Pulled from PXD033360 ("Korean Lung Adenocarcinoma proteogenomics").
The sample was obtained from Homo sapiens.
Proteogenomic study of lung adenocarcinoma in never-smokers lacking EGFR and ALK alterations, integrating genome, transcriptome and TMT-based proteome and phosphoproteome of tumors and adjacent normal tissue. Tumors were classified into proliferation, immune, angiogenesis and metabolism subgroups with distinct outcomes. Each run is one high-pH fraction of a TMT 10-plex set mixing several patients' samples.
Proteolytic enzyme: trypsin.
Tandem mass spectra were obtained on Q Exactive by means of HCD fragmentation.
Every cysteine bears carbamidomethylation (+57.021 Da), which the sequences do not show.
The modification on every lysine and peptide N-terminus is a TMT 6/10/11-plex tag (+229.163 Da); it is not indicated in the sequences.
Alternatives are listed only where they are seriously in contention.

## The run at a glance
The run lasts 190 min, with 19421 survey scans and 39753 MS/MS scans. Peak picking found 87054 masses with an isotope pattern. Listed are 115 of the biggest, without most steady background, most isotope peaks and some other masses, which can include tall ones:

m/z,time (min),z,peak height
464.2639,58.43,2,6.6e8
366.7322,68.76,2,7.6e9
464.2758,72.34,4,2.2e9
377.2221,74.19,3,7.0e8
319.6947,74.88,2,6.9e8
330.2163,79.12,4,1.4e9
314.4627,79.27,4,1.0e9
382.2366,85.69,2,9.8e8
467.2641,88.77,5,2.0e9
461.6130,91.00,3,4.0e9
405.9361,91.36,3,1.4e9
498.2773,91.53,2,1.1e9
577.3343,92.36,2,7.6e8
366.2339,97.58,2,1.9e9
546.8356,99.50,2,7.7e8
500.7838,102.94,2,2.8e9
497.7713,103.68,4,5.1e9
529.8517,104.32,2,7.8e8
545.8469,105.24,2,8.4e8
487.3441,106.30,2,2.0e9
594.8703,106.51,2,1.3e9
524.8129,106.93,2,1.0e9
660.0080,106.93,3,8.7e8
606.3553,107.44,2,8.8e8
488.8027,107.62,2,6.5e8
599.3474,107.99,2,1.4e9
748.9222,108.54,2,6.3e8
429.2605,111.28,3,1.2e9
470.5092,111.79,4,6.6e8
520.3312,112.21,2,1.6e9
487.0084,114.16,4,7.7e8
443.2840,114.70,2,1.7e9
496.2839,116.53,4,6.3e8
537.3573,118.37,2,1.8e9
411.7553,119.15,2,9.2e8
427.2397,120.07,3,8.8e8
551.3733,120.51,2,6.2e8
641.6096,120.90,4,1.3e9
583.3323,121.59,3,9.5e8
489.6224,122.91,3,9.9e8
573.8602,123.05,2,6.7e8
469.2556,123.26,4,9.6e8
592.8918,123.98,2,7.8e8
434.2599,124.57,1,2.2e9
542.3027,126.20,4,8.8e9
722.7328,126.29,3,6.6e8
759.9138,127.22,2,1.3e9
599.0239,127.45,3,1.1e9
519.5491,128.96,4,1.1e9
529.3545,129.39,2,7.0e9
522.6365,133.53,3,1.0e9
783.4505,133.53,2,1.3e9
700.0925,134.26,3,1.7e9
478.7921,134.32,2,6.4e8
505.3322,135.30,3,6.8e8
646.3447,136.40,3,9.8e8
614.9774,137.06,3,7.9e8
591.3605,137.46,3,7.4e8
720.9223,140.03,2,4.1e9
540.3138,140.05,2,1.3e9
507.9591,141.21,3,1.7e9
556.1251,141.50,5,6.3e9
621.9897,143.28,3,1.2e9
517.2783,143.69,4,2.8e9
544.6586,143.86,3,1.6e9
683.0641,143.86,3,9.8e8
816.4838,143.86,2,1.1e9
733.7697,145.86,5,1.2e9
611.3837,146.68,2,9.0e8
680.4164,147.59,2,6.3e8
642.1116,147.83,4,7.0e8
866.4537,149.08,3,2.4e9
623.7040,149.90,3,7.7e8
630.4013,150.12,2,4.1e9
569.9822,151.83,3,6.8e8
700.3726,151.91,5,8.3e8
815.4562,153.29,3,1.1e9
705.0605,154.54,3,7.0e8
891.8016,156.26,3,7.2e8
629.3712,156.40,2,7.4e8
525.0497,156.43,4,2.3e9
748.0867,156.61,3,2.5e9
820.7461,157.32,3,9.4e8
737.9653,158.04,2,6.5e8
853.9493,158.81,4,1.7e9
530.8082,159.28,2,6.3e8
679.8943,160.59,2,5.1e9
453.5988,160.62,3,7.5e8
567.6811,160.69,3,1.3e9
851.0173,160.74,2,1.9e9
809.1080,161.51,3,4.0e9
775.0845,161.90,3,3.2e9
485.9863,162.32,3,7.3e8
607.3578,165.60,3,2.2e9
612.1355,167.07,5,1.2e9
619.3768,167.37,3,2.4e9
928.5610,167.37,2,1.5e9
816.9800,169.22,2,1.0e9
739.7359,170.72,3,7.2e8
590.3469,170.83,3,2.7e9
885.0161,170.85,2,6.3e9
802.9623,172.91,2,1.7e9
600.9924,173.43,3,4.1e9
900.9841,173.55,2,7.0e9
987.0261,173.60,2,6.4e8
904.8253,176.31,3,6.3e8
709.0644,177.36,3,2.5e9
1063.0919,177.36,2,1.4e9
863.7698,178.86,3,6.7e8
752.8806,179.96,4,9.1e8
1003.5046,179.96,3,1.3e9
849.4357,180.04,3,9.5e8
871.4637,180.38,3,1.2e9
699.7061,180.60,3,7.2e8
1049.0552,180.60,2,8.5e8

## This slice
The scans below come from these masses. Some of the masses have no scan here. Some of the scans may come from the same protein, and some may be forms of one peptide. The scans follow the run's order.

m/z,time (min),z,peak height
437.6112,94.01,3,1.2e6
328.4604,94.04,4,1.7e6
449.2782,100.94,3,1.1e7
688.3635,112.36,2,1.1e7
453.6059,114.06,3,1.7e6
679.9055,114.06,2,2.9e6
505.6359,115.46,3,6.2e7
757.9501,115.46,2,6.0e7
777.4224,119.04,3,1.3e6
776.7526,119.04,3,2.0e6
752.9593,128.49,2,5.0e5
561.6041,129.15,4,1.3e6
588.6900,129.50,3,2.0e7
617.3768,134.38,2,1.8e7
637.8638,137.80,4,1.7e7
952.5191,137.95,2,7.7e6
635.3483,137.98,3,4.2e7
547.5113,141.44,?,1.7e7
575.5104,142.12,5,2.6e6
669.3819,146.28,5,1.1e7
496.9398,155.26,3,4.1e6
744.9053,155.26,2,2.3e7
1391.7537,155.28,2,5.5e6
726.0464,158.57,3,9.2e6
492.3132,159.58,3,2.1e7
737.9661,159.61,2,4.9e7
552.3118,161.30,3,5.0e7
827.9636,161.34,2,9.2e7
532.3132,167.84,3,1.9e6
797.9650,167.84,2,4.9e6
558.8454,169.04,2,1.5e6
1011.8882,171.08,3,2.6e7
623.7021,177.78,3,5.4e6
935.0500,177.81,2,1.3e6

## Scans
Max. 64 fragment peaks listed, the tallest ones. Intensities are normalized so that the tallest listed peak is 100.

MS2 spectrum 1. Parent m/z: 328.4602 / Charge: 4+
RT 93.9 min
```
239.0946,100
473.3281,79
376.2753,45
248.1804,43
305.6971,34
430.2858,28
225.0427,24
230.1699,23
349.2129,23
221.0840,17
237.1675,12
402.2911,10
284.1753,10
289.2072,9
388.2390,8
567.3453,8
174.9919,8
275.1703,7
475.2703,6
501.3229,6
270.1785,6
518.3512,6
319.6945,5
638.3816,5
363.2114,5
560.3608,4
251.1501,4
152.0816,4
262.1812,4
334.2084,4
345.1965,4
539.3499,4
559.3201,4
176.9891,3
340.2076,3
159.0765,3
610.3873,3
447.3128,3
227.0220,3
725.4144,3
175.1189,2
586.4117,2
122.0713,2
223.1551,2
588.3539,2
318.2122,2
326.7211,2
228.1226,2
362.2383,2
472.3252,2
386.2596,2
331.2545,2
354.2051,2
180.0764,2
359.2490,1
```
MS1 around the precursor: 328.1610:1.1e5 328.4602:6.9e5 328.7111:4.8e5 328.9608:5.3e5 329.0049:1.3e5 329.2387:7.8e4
Matched peaks: 376.2753 = y(1); 473.3281 = y(2); 237.1675 = y(2)^2; 586.4117 = y(3); 362.2383 = y(4)^2; 388.2390 = b(2); 475.2703 = b(3); 588.3539 = b(4); 725.4144 = b(5); 363.2114 = b(5)^2; 359.2490 = y(1)-NH3; 354.2051 = b(5)-H2O^2; 289.2072 = a(1); 560.3608 = a(4); 230.1699 = whole tag
Best candidate: SASLHLPK
Conf.: 99%
Also possible: n/a

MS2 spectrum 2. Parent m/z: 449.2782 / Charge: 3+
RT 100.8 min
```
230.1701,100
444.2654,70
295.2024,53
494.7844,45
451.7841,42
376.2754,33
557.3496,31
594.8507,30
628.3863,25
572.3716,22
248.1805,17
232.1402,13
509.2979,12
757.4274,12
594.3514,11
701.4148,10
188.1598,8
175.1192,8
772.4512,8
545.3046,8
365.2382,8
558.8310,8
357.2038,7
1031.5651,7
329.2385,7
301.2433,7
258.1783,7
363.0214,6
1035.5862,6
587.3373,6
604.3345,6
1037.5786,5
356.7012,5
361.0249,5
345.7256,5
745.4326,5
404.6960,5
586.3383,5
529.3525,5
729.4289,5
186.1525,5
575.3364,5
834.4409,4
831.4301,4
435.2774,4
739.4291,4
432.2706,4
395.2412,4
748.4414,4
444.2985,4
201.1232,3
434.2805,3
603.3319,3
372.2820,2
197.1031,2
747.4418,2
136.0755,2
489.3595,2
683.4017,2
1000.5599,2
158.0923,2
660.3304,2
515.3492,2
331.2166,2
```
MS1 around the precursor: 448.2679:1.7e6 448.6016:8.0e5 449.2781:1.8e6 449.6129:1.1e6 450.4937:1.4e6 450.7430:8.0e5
Matched peaks: 376.2754 = y(1); 295.2024 = y(3)^2; 395.2412 = y(5)^2; 451.7841 = y(6)^2; 509.2979 = y(7)^2; 329.2385 = b(1); 444.2654 = b(2); 557.3496 = b(3); 628.3863 = b(4); 757.4274 = b(5); 515.3492 = y(2)-NH3; 258.1783 = y(2)-NH3^2; 572.3716 = y(3)-NH3; 701.4148 = y(4)-NH3; 772.4512 = y(5)-NH3; 1000.5599 = y(7)-NH3; 301.2433 = a(1); 529.3525 = a(3); 729.4289 = a(5); 230.1701 = whole tag
Best candidate: VDIAEGRK
Conf.: 99%
Also possible: n/a

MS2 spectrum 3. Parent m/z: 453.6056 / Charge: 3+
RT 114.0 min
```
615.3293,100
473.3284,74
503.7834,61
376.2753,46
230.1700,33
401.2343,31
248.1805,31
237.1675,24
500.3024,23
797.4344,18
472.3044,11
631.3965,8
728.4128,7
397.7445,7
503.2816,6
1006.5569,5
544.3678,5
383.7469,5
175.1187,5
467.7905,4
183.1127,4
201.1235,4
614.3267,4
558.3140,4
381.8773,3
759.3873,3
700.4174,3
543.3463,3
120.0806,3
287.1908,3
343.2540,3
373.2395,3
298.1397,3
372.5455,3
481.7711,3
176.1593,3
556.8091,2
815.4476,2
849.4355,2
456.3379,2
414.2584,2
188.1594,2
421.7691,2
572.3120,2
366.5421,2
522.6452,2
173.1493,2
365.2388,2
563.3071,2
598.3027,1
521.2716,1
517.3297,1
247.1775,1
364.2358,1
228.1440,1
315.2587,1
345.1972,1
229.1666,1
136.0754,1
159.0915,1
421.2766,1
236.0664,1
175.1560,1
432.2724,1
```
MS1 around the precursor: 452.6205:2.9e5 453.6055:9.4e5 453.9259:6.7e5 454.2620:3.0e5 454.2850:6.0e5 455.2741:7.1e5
Matched peaks: 376.2753 = y(1); 473.3284 = y(2); 237.1675 = y(2)^2; 544.3678 = y(3); 631.3965 = y(4); 287.1908 = b(1); 401.2343 = b(2); 500.3024 = b(3); 615.3293 = b(4); 728.4128 = b(5); 815.4476 = b(6); 598.3027 = b(4)-NH3; 797.4344 = b(6)-H2O; 373.2395 = a(2); 472.3044 = a(3); 700.4174 = a(5); 183.1127 = int. IS-H2O; 201.1235 = int. IS; 230.1700 = whole tag
Best candidate: GNVDISAPK
Conf.: 99%
Also possible: n/a

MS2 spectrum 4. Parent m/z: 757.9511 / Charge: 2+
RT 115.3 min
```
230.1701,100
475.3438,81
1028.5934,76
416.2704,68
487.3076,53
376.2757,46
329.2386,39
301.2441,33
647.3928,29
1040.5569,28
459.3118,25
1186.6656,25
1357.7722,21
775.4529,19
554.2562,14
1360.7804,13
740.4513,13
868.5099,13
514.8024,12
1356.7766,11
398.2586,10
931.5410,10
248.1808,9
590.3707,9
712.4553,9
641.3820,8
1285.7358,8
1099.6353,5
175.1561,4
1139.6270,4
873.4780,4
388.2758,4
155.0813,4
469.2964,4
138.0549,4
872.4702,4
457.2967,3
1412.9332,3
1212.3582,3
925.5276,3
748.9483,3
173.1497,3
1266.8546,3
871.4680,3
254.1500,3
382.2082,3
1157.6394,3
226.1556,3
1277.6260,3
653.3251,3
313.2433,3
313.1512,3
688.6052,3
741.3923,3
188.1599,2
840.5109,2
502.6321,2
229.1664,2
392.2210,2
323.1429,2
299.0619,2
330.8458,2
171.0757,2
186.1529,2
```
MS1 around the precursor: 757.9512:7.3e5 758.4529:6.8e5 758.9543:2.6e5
Matched peaks: 376.2757 = y(1); 475.3438 = y(2); 590.3707 = y(3); 647.3928 = y(4); 775.4529 = y(5); 931.5410 = y(7); 1028.5934 = y(8); 514.8024 = y(8)^2; 1099.6353 = y(9); 1186.6656 = y(10); 329.2386 = b(1); 416.2704 = b(2); 487.3076 = b(3); 641.3820 = b(5); 740.4513 = b(6); 868.5099 = b(7); 925.5276 = b(8); 1040.5569 = b(9); 1139.6270 = b(10); 398.2586 = b(2)-H2O; 469.2964 = b(3)-H2O; 301.2441 = a(1); 388.2758 = a(2); 459.3118 = a(3); 712.4553 = a(6); 840.5109 = a(7); 748.9483 = parent-H2O^2; 155.0813 = int. PG; 254.1500 = int. PGV; 313.1512 = int. SAPG; 382.2082 = int. PGVQ; 554.2562 = int. PGVQGD; 230.1701 = whole tag
Best candidate: VSAPGVQGDVK
Conf.: 99%
Also possible: n/a

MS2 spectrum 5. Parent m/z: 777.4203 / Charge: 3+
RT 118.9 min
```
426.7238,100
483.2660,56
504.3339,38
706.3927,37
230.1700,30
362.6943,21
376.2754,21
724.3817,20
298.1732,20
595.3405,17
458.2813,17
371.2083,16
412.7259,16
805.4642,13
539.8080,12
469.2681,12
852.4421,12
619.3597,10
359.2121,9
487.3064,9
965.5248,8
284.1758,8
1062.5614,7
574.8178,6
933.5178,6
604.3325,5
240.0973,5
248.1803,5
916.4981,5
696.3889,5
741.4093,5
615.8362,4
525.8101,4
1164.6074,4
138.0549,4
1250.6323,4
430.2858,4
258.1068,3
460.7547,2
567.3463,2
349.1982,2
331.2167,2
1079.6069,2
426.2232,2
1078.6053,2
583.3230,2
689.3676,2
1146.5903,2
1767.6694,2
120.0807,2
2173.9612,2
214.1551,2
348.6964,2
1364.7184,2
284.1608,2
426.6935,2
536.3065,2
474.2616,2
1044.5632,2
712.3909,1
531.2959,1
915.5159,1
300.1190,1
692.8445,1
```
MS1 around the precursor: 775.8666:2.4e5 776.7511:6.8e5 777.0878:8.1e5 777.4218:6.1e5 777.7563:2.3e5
Matched peaks: 376.2754 = y(1); 504.3339 = y(2); 619.3597 = y(3); 706.3927 = y(4); 805.4642 = y(5); 933.5178 = y(6); 1062.5614 = y(7); 1250.6323 = y(9); 359.2121 = b(1); 458.2813 = b(2); 595.3405 = b(3); 298.1732 = b(3)^2; 724.3817 = b(4); 362.6943 = b(4)^2; 852.4421 = b(5); 426.7238 = b(5)^2; 965.5248 = b(6); 483.2660 = b(6)^2; 1078.6053 = b(7); 539.8080 = b(7)^2; 583.3230 = b(8)^2; 487.3064 = y(2)-NH3; 689.3676 = y(4)-NH3; 915.5159 = y(6)-H2O; 916.4981 = y(6)-NH3; 1146.5903 = y(8)-NH3; 474.2616 = b(6)-H2O^2; 531.2959 = b(7)-NH3^2; 331.2167 = a(1); 430.2858 = a(2); 567.3463 = a(3); 696.3889 = a(4); 240.0973 = int. EQ-H2O; 258.1068 = int. EQ; 230.1700 = whole tag; 1079.6069 = b(7) isotope
Best candidate: EVHEQLLSTEQVSDQK at M+2
Conf.: 99%
Also possible: n/a

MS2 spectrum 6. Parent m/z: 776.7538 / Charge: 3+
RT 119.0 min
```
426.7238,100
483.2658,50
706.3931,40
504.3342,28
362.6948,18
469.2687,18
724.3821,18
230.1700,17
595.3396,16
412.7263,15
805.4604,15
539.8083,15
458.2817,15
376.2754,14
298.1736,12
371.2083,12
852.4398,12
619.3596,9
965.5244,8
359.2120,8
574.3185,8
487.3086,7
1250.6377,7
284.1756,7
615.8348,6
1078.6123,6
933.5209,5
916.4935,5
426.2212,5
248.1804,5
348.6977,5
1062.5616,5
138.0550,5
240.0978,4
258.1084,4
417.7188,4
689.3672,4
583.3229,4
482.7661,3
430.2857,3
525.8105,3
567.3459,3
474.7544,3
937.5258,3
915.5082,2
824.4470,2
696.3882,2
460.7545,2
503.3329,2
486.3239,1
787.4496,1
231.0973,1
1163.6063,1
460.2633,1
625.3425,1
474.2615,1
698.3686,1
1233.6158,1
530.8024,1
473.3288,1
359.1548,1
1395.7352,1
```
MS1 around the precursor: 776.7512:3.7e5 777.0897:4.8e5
Matched peaks: 376.2754 = y(1); 504.3342 = y(2); 619.3596 = y(3); 706.3931 = y(4); 805.4604 = y(5); 933.5209 = y(6); 1062.5616 = y(7); 1163.6063 = y(8); 1250.6377 = y(9); 359.2120 = b(1); 458.2817 = b(2); 595.3396 = b(3); 298.1736 = b(3)^2; 724.3821 = b(4); 362.6948 = b(4)^2; 852.4398 = b(5); 426.7238 = b(5)^2; 965.5244 = b(6); 483.2658 = b(6)^2; 1078.6123 = b(7); 539.8083 = b(7)^2; 583.3229 = b(8)^2; 1395.7352 = b(10); 698.3686 = b(10)^2; 486.3239 = y(2)-H2O; 487.3086 = y(2)-NH3; 689.3672 = y(4)-NH3; 787.4496 = y(5)-H2O; 915.5082 = y(6)-H2O; 916.4935 = y(6)-NH3; 1233.6158 = y(9)-NH3; 417.7188 = b(5)-H2O^2; 474.2615 = b(6)-H2O^2; 474.7544 = b(6)-NH3^2; 530.8024 = b(7)-H2O^2; 574.3185 = b(8)-H2O^2; 430.2857 = a(2); 567.3459 = a(3); 696.3882 = a(4); 824.4470 = a(5); 937.5258 = a(6); 231.0973 = int. TE; 240.0978 = int. EQ-H2O; 258.1084 = int. EQ; 359.1548 = int. TEQ; 230.1700 = whole tag
Best candidate: EVHEQLLSTEQVSDQK
Conf.: 99%
Also possible: n/a

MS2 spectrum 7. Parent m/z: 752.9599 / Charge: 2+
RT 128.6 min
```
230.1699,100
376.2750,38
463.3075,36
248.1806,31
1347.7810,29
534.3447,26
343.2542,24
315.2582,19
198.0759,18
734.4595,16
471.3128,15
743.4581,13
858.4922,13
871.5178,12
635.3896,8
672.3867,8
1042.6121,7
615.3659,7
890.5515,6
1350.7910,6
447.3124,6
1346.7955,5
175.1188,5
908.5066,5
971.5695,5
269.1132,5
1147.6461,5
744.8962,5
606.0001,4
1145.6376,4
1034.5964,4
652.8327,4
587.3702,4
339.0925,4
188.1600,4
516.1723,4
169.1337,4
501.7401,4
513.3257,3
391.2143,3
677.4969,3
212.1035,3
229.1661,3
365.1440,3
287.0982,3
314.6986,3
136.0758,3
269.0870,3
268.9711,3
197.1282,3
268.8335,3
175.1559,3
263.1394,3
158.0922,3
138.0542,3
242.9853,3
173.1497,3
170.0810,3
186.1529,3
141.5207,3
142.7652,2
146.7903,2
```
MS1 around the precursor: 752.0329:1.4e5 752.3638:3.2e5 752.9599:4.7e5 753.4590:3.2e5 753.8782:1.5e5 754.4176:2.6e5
Matched peaks: 376.2750 = y(1); 463.3075 = y(2); 534.3447 = y(3); 734.4595 = y(5); 890.5515 = y(7); 1034.5964 = y(9); 343.2542 = b(1); 471.3128 = b(2); 615.3659 = b(4); 672.3867 = b(5); 858.4922 = b(7); 971.5695 = b(8); 1042.6121 = b(9); 1145.6376 = y(10)-NH3; 315.2582 = a(1); 587.3702 = a(4); 230.1699 = whole tag
Best candidate: LQGSGVSLASK
Conf.: 99%
Also possible: n/a

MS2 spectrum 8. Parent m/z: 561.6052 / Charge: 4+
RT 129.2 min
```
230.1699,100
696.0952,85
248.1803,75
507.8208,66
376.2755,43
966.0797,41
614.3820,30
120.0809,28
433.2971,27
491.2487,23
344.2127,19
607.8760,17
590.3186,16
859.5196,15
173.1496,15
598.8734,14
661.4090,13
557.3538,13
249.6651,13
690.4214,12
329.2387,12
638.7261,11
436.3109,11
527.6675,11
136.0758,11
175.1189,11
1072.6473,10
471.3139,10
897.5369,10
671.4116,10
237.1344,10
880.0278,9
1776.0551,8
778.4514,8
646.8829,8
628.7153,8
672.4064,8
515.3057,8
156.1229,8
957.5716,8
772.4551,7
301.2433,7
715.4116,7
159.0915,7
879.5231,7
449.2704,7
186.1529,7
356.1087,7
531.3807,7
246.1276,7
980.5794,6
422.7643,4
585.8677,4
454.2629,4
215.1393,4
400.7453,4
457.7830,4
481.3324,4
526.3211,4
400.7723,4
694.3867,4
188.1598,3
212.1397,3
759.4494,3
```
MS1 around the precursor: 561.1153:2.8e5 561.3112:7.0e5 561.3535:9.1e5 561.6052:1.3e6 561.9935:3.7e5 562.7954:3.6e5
Matched peaks: 376.2755 = y(1); 433.2971 = y(2); 661.4090 = y(4); 457.7830 = y(6)^2; 614.3820 = y(9)^2; 778.4514 = y(13)^2; 329.2387 = b(1); 400.7723 = b(4)^2; 507.8208 = b(6)^2; 557.3538 = b(7)^2; 607.8760 = b(8)^2; 527.6675 = b(11)^3; 400.7453 = y(5)-NH3^2; 897.5369 = y(6)-NH3; 449.2704 = y(6)-NH3^2; 598.8734 = b(8)-H2O^2; 301.2433 = a(1); 230.1699 = whole tag
Best candidate: VKGGVDVTLPRVEGK at M+2
Conf.: 99%
Also possible: n/a

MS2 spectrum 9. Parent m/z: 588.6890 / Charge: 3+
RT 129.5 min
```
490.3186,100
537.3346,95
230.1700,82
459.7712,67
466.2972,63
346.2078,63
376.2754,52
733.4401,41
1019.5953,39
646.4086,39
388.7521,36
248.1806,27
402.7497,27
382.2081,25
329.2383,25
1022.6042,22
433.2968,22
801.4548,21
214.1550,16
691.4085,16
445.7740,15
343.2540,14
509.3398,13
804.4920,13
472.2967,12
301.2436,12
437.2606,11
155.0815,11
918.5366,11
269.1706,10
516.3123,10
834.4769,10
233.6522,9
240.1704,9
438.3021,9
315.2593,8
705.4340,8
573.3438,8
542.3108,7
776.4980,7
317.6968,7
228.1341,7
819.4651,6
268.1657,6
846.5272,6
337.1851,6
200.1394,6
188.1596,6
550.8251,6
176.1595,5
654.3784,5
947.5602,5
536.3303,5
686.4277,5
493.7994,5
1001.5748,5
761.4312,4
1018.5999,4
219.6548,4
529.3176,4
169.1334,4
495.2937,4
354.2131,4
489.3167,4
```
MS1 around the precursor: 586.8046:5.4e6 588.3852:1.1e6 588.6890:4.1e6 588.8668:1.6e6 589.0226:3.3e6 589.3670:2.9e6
Matched peaks: 376.2754 = y(1); 433.2968 = y(2); 490.3186 = y(3); 646.4086 = y(5); 733.4401 = y(6); 846.5272 = y(7); 329.2383 = b(1); 466.2972 = b(2); 233.6522 = b(2)^2; 537.3346 = b(3); 269.1706 = b(3)^2; 317.6968 = b(4)^2; 691.4085 = b(5); 346.2078 = b(5)^2; 804.4920 = b(6); 402.7497 = b(6)^2; 918.5366 = b(7); 459.7712 = b(7)^2; 516.3123 = b(8)^2; 550.8251 = b(9)-H2O^2; 301.2436 = a(1); 438.3021 = a(2); 509.3398 = a(3); 776.4980 = a(6); 155.0815 = int. PG; 200.1394 = int. LN-CO; 228.1341 = int. LN; 268.1657 = int. PGL; 382.2081 = int. PGLN; 495.2937 = int. PGLNL; 230.1700 = whole tag
Best candidate: VHAPGLNLSGVGGK
Conf.: 99%
Also possible: n/a

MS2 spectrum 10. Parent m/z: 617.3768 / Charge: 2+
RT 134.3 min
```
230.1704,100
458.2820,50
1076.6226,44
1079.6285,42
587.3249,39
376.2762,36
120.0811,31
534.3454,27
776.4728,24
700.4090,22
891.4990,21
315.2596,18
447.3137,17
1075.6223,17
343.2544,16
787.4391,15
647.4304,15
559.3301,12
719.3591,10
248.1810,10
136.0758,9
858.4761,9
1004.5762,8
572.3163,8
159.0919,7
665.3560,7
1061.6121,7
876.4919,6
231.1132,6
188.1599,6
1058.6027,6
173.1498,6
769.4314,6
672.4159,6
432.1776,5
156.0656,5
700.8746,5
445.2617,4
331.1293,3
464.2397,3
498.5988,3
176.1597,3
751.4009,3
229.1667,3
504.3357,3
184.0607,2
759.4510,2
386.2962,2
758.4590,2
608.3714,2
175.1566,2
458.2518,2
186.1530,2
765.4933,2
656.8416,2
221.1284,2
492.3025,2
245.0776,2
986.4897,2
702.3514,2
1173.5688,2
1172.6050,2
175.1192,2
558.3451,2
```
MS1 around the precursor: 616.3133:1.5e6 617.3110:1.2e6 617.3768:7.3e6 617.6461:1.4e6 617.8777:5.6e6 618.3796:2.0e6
Matched peaks: 376.2762 = y(1); 447.3137 = y(2); 534.3454 = y(3); 647.4304 = y(4); 776.4728 = y(5); 891.4990 = y(6); 343.2544 = b(1); 458.2820 = b(2); 587.3249 = b(3); 700.4090 = b(4); 787.4391 = b(5); 858.4761 = b(6); 758.4590 = y(5)-H2O; 759.4510 = y(5)-NH3; 769.4314 = b(5)-H2O; 315.2596 = a(1); 559.3301 = a(3); 672.4159 = a(4); 608.3714 = parent-H2O^2; 245.0776 = int. DE; 230.1704 = whole tag
Best candidate: LDELSAK
Conf.: 99%
Also possible: n/a

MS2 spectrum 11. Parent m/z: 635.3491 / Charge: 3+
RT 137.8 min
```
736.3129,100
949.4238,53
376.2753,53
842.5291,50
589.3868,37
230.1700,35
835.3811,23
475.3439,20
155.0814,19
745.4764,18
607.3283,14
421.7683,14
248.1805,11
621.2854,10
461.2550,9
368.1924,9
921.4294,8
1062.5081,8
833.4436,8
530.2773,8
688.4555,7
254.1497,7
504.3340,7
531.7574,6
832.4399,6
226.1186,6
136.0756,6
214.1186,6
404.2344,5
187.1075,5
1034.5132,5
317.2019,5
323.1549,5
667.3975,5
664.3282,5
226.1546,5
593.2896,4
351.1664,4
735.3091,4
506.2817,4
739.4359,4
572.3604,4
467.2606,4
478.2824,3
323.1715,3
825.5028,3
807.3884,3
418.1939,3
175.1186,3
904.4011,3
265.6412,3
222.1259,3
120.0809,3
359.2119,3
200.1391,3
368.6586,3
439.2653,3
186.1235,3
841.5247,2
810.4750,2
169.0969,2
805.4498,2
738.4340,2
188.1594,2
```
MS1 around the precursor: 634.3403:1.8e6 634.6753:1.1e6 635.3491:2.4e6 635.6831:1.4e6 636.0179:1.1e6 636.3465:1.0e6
Matched peaks: 376.2753 = y(1); 475.3439 = y(2); 589.3868 = y(3); 688.4555 = y(4); 745.4764 = y(5); 842.5291 = y(6); 421.7683 = y(6)^2; 317.2019 = b(1); 404.2344 = b(2); 461.2550 = b(3); 621.2854 = b(4); 736.3129 = b(5); 835.3811 = b(6); 949.4238 = b(7); 1062.5081 = b(8); 572.3604 = y(3)-NH3; 825.5028 = y(6)-NH3; 593.2896 = a(4); 807.3884 = a(6); 921.4294 = a(7); 1034.5132 = a(8); 155.0814 = int. PG; 186.1235 = int. VN-CO; 214.1186 = int. VN; 254.1497 = int. PGV; 368.1924 = int. PGVN; 467.2606 = int. PGVNV; 230.1700 = whole tag
Best candidate: SSGCDVNLPGVNVK
Conf.: 99%
Also possible: n/a

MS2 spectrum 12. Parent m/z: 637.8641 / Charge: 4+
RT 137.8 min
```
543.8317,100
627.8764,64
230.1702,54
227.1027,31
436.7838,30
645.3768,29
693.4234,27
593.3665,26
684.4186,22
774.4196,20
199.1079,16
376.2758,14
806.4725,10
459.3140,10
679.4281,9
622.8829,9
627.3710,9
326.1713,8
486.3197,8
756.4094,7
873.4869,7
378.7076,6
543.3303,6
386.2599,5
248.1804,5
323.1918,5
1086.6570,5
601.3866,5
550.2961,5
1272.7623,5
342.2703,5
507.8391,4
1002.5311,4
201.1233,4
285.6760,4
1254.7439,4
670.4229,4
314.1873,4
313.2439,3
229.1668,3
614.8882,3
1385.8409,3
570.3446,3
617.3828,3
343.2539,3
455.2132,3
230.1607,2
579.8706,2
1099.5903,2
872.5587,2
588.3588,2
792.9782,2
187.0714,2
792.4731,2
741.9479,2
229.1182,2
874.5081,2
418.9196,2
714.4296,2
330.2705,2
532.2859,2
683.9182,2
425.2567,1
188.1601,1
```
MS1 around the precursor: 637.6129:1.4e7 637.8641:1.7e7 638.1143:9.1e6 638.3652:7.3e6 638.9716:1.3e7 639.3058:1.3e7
Matched peaks: 376.2758 = y(1); 343.2539 = b(1); 872.5587 = b(4); 436.7838 = b(4)^2; 486.3197 = b(5)^2; 1086.6570 = b(6); 543.8317 = b(6)^2; 593.3665 = b(7)^2; 1272.7623 = b(8); 1385.8409 = b(9); 693.4234 = b(9)^2; 741.9479 = b(10)^2; 806.4725 = b(11)^2; 459.3140 = y(2)-CH4SO; 588.3588 = y(3)-CH4SO; 645.3768 = y(4)-CH4SO; 774.4196 = y(5)-CH4SO; 873.4869 = y(6)-CH4SO; 1002.5311 = y(7)-CH4SO; 1099.5903 = y(8)-CH4SO; 1254.7439 = b(8)-H2O; 627.8764 = b(8)-H2O^2; 684.4186 = b(9)-H2O^2; 187.0714 = int. EG; 199.1079 = int. PE-CO; 201.1233 = int. SL; 227.1027 = int. PE; 229.1182 = int. EV; 326.1713 = int. PEV; 455.2132 = int. PEVE; 230.1702 = whole tag
Best candidate: LKGDVDVSLPEVEGEM[Oxidation]K
Conf.: 90%
Also possible: n/a

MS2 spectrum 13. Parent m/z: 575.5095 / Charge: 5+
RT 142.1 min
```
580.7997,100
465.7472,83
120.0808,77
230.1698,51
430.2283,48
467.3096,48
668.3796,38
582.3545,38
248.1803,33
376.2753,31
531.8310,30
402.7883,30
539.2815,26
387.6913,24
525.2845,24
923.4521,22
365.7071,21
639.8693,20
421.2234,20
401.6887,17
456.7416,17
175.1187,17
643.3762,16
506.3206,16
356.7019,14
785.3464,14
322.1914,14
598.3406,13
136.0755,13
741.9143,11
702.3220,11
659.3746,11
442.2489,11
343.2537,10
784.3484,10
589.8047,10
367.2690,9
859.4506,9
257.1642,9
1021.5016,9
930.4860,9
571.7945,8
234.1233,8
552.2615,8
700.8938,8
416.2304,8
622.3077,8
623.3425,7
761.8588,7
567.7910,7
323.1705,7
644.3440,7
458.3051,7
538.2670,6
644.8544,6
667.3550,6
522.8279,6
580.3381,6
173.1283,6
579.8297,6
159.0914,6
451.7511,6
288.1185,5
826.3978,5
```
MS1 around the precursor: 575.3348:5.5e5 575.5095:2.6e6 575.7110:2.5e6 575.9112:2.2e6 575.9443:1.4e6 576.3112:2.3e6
Matched peaks: 376.2753 = y(1); 367.2690 = y(2)^2; 402.7883 = y(3)^2; 467.3096 = y(4)^2; 531.8310 = y(5)^2; 582.3545 = y(6)^2; 639.8693 = y(7)^2; 668.3796 = y(8)^2; 741.9143 = y(9)^2; 343.2537 = b(1); 506.3206 = b(2); 643.3762 = b(3); 322.1914 = b(3)^2; 365.7071 = b(4)^2; 859.4506 = b(5); 430.2283 = b(5)^2; 930.4860 = b(6); 465.7472 = b(6)^2; 539.2815 = b(7)^2; 589.8047 = b(8)^2; 458.3051 = y(4)-H2O^2; 522.8279 = y(5)-H2O^2; 659.3746 = y(8)-H2O^2; 356.7019 = b(4)-H2O^2; 421.2234 = b(5)-H2O^2; 456.7416 = b(6)-H2O^2; 580.7997 = b(8)-H2O^2; 288.1185 = int. SEA; 120.0808 = F immonium; 136.0755 = Y immonium; 230.1698 = whole tag
Best candidate: LYHSEAFTVNFGDTEEAKK
Conf.: 99%
Also possible: n/a

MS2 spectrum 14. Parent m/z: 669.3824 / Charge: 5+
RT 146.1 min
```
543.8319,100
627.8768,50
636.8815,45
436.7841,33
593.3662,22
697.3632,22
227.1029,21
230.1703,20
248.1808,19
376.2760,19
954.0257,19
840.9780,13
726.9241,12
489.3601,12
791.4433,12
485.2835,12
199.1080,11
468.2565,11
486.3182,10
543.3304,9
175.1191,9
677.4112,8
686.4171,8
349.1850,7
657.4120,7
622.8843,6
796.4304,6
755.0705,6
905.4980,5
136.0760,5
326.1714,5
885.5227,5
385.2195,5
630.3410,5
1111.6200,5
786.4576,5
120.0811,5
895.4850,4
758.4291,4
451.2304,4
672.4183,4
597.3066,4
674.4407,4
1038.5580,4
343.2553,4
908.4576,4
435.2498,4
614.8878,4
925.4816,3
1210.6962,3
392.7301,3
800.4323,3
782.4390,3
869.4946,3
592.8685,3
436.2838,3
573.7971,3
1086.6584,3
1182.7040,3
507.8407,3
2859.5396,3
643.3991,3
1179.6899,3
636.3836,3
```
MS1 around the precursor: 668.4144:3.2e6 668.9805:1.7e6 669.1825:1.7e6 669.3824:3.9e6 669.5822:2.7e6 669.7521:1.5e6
Matched peaks: 175.1191 = y(1); 343.2553 = b(1); 436.7841 = b(4)^2; 486.3182 = b(5)^2; 1086.6584 = b(6); 543.8319 = b(6)^2; 593.3662 = b(7)^2; 636.8815 = b(8)^2; 686.4171 = b(9)^2; 385.2195 = y(3)-NH3; 485.2835 = y(4)-CH4SO; 697.3632 = y(6)-CH4SO; 796.4304 = y(7)-CH4SO; 1038.5580 = y(9)-CH4SO; 627.8768 = b(8)-H2O^2; 677.4112 = b(9)-H2O^2; 199.1080 = int. PE-CO; 227.1029 = int. PE; 326.1714 = int. VPE; 643.3991 = int. VEGK; 657.4120 = int. EGKL; 869.4946 = int. PEVEGK; 230.1703 = whole tag
Best candidate: IKGDVDVSVPEVEGKLEVPDM[Oxidation]NIR at M+1
Conf.: 65%
Also possible: IKGDVDVSVP[Oxidation]EVEGKLEVPDMNIR at M+1 (prob. 10%); IKGDVDVSVPEVEGKLEVP[Oxidation]DMNIR at M+1 (prob. 10%)

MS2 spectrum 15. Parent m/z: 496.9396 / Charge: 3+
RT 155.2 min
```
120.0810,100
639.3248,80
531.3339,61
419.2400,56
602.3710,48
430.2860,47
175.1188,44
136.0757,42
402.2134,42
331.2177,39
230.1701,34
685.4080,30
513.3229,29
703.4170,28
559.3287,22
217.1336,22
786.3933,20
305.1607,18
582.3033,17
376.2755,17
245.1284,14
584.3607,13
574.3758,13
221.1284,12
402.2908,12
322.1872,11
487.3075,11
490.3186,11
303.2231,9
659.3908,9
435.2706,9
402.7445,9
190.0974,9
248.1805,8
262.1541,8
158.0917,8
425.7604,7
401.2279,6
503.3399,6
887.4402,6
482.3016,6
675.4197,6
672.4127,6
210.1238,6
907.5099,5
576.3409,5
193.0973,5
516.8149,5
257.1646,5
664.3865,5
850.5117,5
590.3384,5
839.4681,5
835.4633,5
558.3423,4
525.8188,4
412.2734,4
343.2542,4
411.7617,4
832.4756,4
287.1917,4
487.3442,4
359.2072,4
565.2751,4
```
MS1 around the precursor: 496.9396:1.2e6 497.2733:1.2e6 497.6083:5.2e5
Matched peaks: 175.1188 = y(1); 322.1872 = y(2); 419.2400 = y(3); 210.1238 = y(3)^2; 582.3033 = y(4); 639.3248 = y(5); 786.3933 = y(6); 887.4402 = y(7); 331.2177 = b(1); 430.2860 = b(2); 531.3339 = b(3); 602.3710 = b(4); 703.4170 = b(5); 907.5099 = b(7); 158.0917 = y(1)-NH3; 305.1607 = y(2)-NH3; 401.2279 = y(3)-H2O; 402.2134 = y(3)-NH3; 565.2751 = y(4)-NH3; 412.2734 = b(2)-H2O; 513.3229 = b(3)-H2O; 584.3607 = b(4)-H2O; 685.4080 = b(5)-H2O; 832.4756 = b(6)-H2O; 303.2231 = a(1); 402.2908 = a(2); 503.3399 = a(3); 574.3758 = a(4); 675.4197 = a(5); 217.1336 = int. PF-CO; 245.1284 = int. PF; 120.0810 = F immonium; 136.0757 = Y immonium; 230.1701 = whole tag
Best candidate: TVTATFGYPFR
Conf.: 99%
Also possible: n/a

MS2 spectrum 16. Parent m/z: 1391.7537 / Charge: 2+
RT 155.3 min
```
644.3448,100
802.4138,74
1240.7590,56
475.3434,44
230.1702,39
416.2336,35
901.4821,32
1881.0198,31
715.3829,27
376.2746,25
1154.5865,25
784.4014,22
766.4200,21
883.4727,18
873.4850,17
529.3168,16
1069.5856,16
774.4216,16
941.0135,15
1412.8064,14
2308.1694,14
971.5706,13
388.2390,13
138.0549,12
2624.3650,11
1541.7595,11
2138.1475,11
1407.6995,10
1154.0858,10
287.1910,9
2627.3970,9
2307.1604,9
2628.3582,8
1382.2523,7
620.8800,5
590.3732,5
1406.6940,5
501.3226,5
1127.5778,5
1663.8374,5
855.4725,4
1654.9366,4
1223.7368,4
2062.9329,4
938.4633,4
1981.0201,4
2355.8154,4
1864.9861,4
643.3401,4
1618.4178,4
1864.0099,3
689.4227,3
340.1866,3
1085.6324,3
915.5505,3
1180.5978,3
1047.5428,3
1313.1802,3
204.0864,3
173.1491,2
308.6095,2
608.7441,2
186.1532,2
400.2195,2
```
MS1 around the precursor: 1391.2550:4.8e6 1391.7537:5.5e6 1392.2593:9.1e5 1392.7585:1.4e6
Matched peaks: 376.2746 = y(1); 475.3434 = y(2); 590.3732 = y(3); 971.5706 = y(7); 1240.7590 = y(9); 1412.8064 = y(11); 1654.9366 = y(13); 1881.0198 = y(15); 941.0135 = y(15)^2; 2138.1475 = y(18); 1069.5856 = y(18)^2; 287.1910 = b(1); 416.2336 = b(2); 529.3168 = b(3); 644.3448 = b(4); 715.3829 = b(5); 802.4138 = b(6); 901.4821 = b(7); 1127.5778 = b(9); 1541.7595 = b(13); 2307.1604 = b(20); 1154.0858 = b(20)^2; 1223.7368 = y(9)-NH3; 1864.0099 = y(15)-NH3; 784.4014 = b(6)-H2O; 883.4727 = b(7)-H2O; 388.2390 = a(2); 501.3226 = a(3); 774.4216 = a(6); 873.4850 = a(7); 1382.2523 = parent-H2O^2; 340.1866 = int. PEL; 230.1702 = whole tag; 1154.5865 = b(20)^2 isotope; 2308.1694 = b(20) isotope
Best candidate: GEIDASVPELEGDLRGPQVDVK at M+1
Conf.: 99%
Also possible: n/a

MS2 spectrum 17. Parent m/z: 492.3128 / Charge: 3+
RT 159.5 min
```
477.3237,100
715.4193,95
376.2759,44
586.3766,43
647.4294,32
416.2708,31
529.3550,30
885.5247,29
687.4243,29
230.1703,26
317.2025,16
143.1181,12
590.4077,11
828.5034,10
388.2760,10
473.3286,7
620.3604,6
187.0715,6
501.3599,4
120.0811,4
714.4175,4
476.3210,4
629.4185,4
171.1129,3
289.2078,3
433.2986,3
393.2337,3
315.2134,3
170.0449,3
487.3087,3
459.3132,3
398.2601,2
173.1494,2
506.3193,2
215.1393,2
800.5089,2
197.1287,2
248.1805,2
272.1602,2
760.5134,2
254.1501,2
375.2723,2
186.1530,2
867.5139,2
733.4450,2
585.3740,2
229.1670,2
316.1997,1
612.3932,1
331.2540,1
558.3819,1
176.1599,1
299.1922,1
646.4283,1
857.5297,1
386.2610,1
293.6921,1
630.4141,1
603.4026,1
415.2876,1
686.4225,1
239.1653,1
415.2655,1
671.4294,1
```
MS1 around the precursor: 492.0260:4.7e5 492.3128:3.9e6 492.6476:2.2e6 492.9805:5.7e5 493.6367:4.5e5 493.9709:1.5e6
Matched peaks: 376.2759 = y(1); 477.3237 = y(2); 239.1653 = y(2)^2; 590.4077 = y(3); 647.4294 = y(4); 760.5134 = y(5); 316.1997 = y(7)^3; 317.2025 = b(1); 416.2708 = b(2); 529.3550 = b(3); 586.3766 = b(4); 715.4193 = b(5); 828.5034 = b(6); 885.5247 = b(7); 459.3132 = y(2)-H2O; 629.4185 = y(4)-H2O; 315.2134 = y(4)-H2O^2; 398.2601 = b(2)-H2O; 867.5139 = b(7)-H2O; 289.2078 = a(1); 388.2760 = a(2); 501.3599 = a(3); 558.3819 = a(4); 687.4243 = a(5); 800.5089 = a(6); 857.5297 = a(7); 143.1181 = int. LG-CO; 171.1129 = int. LG; 187.0715 = int. GQ[Deamidated]; 197.1287 = int. IT-H2O; 215.1393 = int. IT; 254.1501 = int. GIT-H2O; 272.1602 = int. GIT; 230.1703 = whole tag
Best candidate: SVLGQ[Deamidated]LGITK
Conf.: 99%
Also possible: n/a

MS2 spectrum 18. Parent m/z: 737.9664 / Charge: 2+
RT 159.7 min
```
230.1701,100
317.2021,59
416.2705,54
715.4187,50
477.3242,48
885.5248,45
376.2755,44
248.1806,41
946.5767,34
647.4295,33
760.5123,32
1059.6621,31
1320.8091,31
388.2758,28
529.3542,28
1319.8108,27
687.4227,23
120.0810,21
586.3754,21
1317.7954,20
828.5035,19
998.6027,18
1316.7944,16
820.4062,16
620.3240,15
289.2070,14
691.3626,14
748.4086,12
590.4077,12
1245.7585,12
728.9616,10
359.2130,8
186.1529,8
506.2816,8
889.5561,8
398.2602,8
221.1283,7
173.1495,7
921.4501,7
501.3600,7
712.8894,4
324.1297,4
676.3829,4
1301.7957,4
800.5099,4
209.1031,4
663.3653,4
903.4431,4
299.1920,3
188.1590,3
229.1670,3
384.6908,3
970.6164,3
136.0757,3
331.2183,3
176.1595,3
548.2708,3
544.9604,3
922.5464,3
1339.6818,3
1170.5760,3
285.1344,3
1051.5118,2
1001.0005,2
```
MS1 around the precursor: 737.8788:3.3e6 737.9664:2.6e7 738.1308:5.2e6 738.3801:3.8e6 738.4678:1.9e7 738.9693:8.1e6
Same neutral mass as scan 17, in a different charge state and at about the same time. The peaks in common include scan 17's b(5), b(6), b(7), y(1), y(2), y(3), y(4) and y(5).
Matched peaks: 376.2755 = y(1); 477.3242 = y(2); 590.4077 = y(3); 647.4295 = y(4); 760.5123 = y(5); 889.5561 = y(6); 946.5767 = y(7); 1059.6621 = y(8); 317.2021 = b(1); 416.2705 = b(2); 529.3542 = b(3); 586.3754 = b(4); 715.4187 = b(5); 828.5035 = b(6); 885.5248 = b(7); 998.6027 = b(8); 398.2602 = b(2)-H2O; 289.2070 = a(1); 388.2758 = a(2); 501.3600 = a(3); 687.4227 = a(5); 800.5099 = a(6); 970.6164 = a(8); 728.9616 = parent-H2O^2; 230.1701 = whole tag
Best candidate: SVLGQ[Deamidated]LGITK
Conf.: 99%
Also possible: n/a

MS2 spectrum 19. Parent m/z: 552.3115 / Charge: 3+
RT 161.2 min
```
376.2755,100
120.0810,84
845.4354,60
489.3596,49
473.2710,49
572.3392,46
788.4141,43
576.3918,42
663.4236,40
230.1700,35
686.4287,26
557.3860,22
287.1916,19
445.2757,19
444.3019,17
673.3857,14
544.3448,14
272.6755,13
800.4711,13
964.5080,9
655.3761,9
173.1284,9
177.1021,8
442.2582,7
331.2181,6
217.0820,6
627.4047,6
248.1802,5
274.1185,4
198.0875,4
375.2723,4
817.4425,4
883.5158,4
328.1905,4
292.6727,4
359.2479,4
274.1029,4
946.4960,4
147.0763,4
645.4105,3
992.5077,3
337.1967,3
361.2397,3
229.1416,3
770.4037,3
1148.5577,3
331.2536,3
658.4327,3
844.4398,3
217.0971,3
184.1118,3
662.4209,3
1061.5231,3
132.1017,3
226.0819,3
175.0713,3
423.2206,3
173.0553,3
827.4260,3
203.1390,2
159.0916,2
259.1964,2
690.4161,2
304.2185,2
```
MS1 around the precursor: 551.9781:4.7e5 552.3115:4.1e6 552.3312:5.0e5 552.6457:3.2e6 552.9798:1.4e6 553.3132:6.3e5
Matched peaks: 376.2755 = y(1); 489.3596 = y(2); 576.3918 = y(3); 663.4236 = y(4); 287.1916 = b(1); 473.2710 = b(2); 572.3392 = b(3); 673.3857 = b(4); 788.4141 = b(5); 845.4354 = b(6); 992.5077 = b(7); 359.2479 = y(1)-NH3; 645.4105 = y(4)-H2O; 655.3761 = b(4)-H2O; 770.4037 = b(5)-H2O; 827.4260 = b(6)-H2O; 1061.5231 = b(8)-H2O; 1148.5577 = b(9)-H2O; 259.1964 = a(1); 445.2757 = a(2); 544.3448 = a(3); 817.4425 = a(6); 964.5080 = a(7); 147.0763 = int. SS-CO; 173.0553 = int. DG; 175.0713 = int. SS; 217.0820 = int. TD; 274.1029 = int. TDG; 120.0810 = F immonium; 159.0916 = W immonium; 230.1700 = whole tag
Best candidate: GWVTDGFSSLK
Conf.: 99%
Also possible: n/a

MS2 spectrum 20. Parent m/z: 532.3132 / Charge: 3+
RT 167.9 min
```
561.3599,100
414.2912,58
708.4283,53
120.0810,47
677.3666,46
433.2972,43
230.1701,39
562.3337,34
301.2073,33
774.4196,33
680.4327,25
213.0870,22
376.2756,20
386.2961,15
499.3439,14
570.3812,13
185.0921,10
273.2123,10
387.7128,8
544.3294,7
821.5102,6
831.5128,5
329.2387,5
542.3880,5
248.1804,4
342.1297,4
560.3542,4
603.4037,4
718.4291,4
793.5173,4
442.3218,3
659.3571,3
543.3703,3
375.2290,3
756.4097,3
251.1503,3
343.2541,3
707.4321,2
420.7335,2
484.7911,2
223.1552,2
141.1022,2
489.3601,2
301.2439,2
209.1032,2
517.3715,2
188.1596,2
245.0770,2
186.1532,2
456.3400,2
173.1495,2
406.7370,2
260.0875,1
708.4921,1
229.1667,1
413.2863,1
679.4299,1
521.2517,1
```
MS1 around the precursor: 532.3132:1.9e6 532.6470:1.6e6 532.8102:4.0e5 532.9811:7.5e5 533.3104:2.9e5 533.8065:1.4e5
Matched peaks: 376.2756 = y(1); 433.2972 = y(2); 562.3337 = y(3); 677.3666 = y(4); 774.4196 = y(5); 387.7128 = y(5)^2; 301.2073 = b(1); 414.2912 = b(2); 561.3599 = b(3); 708.4283 = b(4); 821.5102 = b(5); 544.3294 = y(3)-H2O; 659.3571 = y(4)-H2O; 756.4097 = y(5)-H2O; 273.2123 = a(1); 386.2961 = a(2); 680.4327 = a(4); 793.5173 = a(5); 185.0921 = int. PD-CO; 213.0870 = int. PD; 245.0770 = int. DE; 342.1297 = int. PDE; 120.0810 = F immonium; 230.1701 = whole tag
Best candidate: AIFFLPDEGK
Conf.: 99%
Also possible: n/a

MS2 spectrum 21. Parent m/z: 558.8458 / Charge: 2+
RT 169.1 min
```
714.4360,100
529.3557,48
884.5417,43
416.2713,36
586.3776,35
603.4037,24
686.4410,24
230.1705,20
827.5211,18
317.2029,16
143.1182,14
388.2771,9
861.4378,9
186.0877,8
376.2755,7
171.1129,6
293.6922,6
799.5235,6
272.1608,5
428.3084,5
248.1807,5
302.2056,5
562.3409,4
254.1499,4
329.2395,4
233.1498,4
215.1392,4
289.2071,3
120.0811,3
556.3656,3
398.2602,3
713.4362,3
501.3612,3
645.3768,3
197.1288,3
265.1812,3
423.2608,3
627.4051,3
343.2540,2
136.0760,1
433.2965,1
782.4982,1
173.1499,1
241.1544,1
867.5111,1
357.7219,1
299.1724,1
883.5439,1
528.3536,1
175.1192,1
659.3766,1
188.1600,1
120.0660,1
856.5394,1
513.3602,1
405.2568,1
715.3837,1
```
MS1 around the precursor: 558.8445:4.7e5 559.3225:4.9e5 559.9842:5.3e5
Against scan 17, the neutral mass is about 358.24 Da lighter. Recurring here: scan 17's b(1), b(2), b(3) and b(4).
Matched peaks: 120.0660 = y(1); 233.1498 = y(2); 317.2029 = b(1); 416.2713 = b(2); 529.3557 = b(3); 586.3776 = b(4); 714.4360 = b(5); 827.5211 = b(6); 884.5417 = b(7); 215.1392 = y(2)-H2O; 272.1608 = y(3)-H2O; 398.2602 = b(2)-H2O; 867.5111 = b(7)-NH3; 289.2071 = a(1); 388.2771 = a(2); 501.3612 = a(3); 686.4410 = a(5); 799.5235 = a(6); 143.1182 = int. LG-CO; 171.1129 = int. LG; 186.0877 = int. GQ; 299.1724 = int. LGQ; 230.1705 = whole tag
Best candidate: SVLGQLGIT
Conf.: 99%
Also possible: n/a

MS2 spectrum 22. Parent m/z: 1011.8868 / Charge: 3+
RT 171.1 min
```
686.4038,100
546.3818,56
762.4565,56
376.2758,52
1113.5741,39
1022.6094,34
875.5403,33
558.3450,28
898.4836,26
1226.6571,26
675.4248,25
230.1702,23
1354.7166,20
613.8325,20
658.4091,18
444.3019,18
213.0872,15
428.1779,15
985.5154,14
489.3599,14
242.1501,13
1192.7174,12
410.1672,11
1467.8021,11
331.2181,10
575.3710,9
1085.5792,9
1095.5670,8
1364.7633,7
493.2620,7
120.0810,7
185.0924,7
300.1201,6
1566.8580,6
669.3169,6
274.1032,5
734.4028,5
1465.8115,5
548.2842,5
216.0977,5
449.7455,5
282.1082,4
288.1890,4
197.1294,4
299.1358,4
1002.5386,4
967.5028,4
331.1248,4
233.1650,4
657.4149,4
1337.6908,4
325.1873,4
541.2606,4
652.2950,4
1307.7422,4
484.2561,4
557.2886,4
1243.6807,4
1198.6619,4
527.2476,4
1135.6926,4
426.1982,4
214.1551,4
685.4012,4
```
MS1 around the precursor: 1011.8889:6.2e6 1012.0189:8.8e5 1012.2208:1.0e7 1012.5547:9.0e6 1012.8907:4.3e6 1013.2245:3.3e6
Matched peaks: 376.2758 = y(1); 489.3599 = y(2); 546.3818 = y(3); 675.4248 = y(4); 762.4565 = y(5); 875.5403 = y(6); 1022.6094 = y(7); 1135.6926 = y(8); 1192.7174 = y(9); 1307.7422 = y(10); 1364.7633 = y(11); 1465.8115 = y(12); 1566.8580 = y(13); 331.2181 = b(1); 444.3019 = b(2); 558.3450 = b(3); 686.4038 = b(4); 898.4836 = b(6); 985.5154 = b(7); 1113.5741 = b(8); 1226.6571 = b(9); 1354.7166 = b(10); 1467.8021 = b(11); 657.4149 = y(4)-H2O; 967.5028 = b(7)-H2O; 1095.5670 = b(8)-H2O; 1337.6908 = b(10)-NH3; 658.4091 = a(4); 1085.5792 = a(8); 1198.6619 = a(9); 185.0924 = int. PD-CO; 213.0872 = int. PD; 214.1551 = int. QL-CO; 216.0977 = int. SQ; 242.1501 = int. QL; 274.1032 = int. TGN[Deamidated]; 282.1082 = int. PDS-H2O; 300.1201 = int. PDS; 331.1248 = int. DSQ; 428.1779 = int. QPDS; 541.2606 = int. PDSQL; 669.3169 = int. PDSQLQ; 120.0810 = F immonium; 230.1702 = whole tag
Best candidate: TLNQPDSQLQLTTGN[Deamidated]GLFLSEGLK
Conf.: 99%
Also possible: n/a

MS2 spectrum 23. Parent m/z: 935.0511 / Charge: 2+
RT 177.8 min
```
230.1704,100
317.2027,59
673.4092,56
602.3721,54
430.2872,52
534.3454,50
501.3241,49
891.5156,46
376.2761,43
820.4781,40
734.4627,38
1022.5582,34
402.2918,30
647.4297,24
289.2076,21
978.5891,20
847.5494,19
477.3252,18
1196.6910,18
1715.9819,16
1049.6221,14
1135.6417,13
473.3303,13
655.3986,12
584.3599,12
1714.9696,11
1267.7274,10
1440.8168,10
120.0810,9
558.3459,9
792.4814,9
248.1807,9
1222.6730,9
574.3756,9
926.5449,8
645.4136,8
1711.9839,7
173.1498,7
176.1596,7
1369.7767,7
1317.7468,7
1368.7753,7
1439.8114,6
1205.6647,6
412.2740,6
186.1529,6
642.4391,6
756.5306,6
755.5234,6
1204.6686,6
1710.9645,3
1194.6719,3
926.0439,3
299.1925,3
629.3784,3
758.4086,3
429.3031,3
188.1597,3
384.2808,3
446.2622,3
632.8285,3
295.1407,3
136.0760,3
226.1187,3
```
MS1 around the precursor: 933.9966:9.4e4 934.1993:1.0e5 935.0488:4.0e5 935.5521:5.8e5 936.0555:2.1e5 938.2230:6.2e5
Matched peaks: 376.2761 = y(1); 477.3252 = y(2); 534.3454 = y(3); 647.4297 = y(4); 734.4627 = y(5); 847.5494 = y(6); 978.5891 = y(7); 1049.6221 = y(8); 1196.6910 = y(9); 1267.7274 = y(10); 1368.7753 = y(11); 1439.8114 = y(12); 317.2027 = b(1); 430.2872 = b(2); 501.3241 = b(3); 602.3721 = b(4); 673.4092 = b(5); 820.4781 = b(6); 891.5156 = b(7); 1022.5582 = b(8); 1135.6417 = b(9); 1222.6730 = b(10); 412.2740 = b(2)-H2O; 584.3599 = b(4)-H2O; 655.3986 = b(5)-H2O; 1204.6686 = b(10)-H2O; 1317.7468 = b(11)-H2O; 289.2076 = a(1); 402.2918 = a(2); 473.3303 = a(3); 574.3756 = a(4); 645.4136 = a(5); 792.4814 = a(6); 1194.6719 = a(10); 926.0439 = parent-H2O^2; 926.5449 = parent-NH3^2; 120.0810 = F immonium; 230.1704 = whole tag; 1205.6647 = b(10)-H2O isotope; 1369.7767 = y(11) isotope; 1440.8168 = y(12) isotope
Best candidate: SIATAFAMLSLGTK
Conf.: 99%
Also possible: n/a

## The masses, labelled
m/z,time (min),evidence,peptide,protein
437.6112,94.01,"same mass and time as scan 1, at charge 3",SASLHLPK,SERPINA1
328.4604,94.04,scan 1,SASLHLPK,SERPINA1
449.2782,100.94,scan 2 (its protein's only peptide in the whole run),VDIAEGRK,EIF4H (rests on one peptide)
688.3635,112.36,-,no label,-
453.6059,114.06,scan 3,GNVDISAPK,AHNAK
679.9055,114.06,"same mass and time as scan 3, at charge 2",GNVDISAPK,AHNAK
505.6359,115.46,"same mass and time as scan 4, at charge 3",VSAPGVQGDVK,AHNAK
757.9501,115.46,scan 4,VSAPGVQGDVK,AHNAK
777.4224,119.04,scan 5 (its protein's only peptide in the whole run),EVHEQLLSTEQVSDQK at M+2,MMRN1 (rests on one peptide)
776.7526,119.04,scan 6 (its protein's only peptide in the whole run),EVHEQLLSTEQVSDQK,MMRN1 (rests on one peptide)
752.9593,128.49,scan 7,LQGSGVSLASK,AHNAK
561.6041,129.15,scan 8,VKGGVDVTLPRVEGK at M+2,AHNAK
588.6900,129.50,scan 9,VHAPGLNLSGVGGK,AHNAK
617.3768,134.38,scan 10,LDELSAK,SMC3
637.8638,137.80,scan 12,LKGDVDVSLPEVEGEM[Oxidation]K,AHNAK
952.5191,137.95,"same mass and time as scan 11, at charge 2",SSGCDVNLPGVNVK,AHNAK
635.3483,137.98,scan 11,SSGCDVNLPGVNVK,AHNAK
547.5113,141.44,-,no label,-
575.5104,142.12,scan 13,LYHSEAFTVNFGDTEEAKK,SERPINA1
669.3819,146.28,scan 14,IKGDVDVSVPEVEGKLEVPDM[Oxidation]NIR at M+1 (site uncertain),AHNAK
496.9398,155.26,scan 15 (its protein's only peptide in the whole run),TVTATFGYPFR,SYPL1 (rests on one peptide)
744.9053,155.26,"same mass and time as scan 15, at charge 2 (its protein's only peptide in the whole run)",TVTATFGYPFR,SYPL1 (rests on one peptide)
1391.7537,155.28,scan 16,GEIDASVPELEGDLRGPQVDVK at M+1,AHNAK
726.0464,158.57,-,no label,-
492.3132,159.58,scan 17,SVLGQ[Deamidated]LGITK,SERPINA1
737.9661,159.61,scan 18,SVLGQ[Deamidated]LGITK,SERPINA1
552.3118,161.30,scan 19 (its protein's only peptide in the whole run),GWVTDGFSSLK,APOC3 (rests on one peptide)
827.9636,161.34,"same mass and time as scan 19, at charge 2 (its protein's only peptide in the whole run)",GWVTDGFSSLK,APOC3 (rests on one peptide)
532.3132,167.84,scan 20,AIFFLPDEGK,SERPINA1
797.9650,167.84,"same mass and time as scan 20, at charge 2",AIFFLPDEGK,SERPINA1
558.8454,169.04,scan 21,SVLGQLGIT,SERPINA1
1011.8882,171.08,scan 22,TLNQPDSQLQLTTGN[Deamidated]GLFLSEGLK,SERPINA1
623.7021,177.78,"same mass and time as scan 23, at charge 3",SIATAFAMLSLGTK,SERPINA1
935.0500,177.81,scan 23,SIATAFAMLSLGTK,SERPINA1

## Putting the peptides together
- Scans 1, 13, 17, 18, 20, 21, 22 and 23: 7 peptides of Alpha-1-antitrypsin (SERPINA1, P01009). These scans cover residues 80-93, 126-149, 161-179, 274-283, 307-314 and 325-334 of its 418 residues.
- Scans 3, 4, 7, 8, 9, 11, 12, 14 and 16: 9 peptides of Neuroblast differentiation-associated protein AHNAK (AHNAK, Q09666). These scans cover residues 520-530, 583-597, 1083-1091, 1337-1353, 1797-1818, 2467-2490, 5324-5337, 5499-5512 and 5848-5858 of its 5890 residues.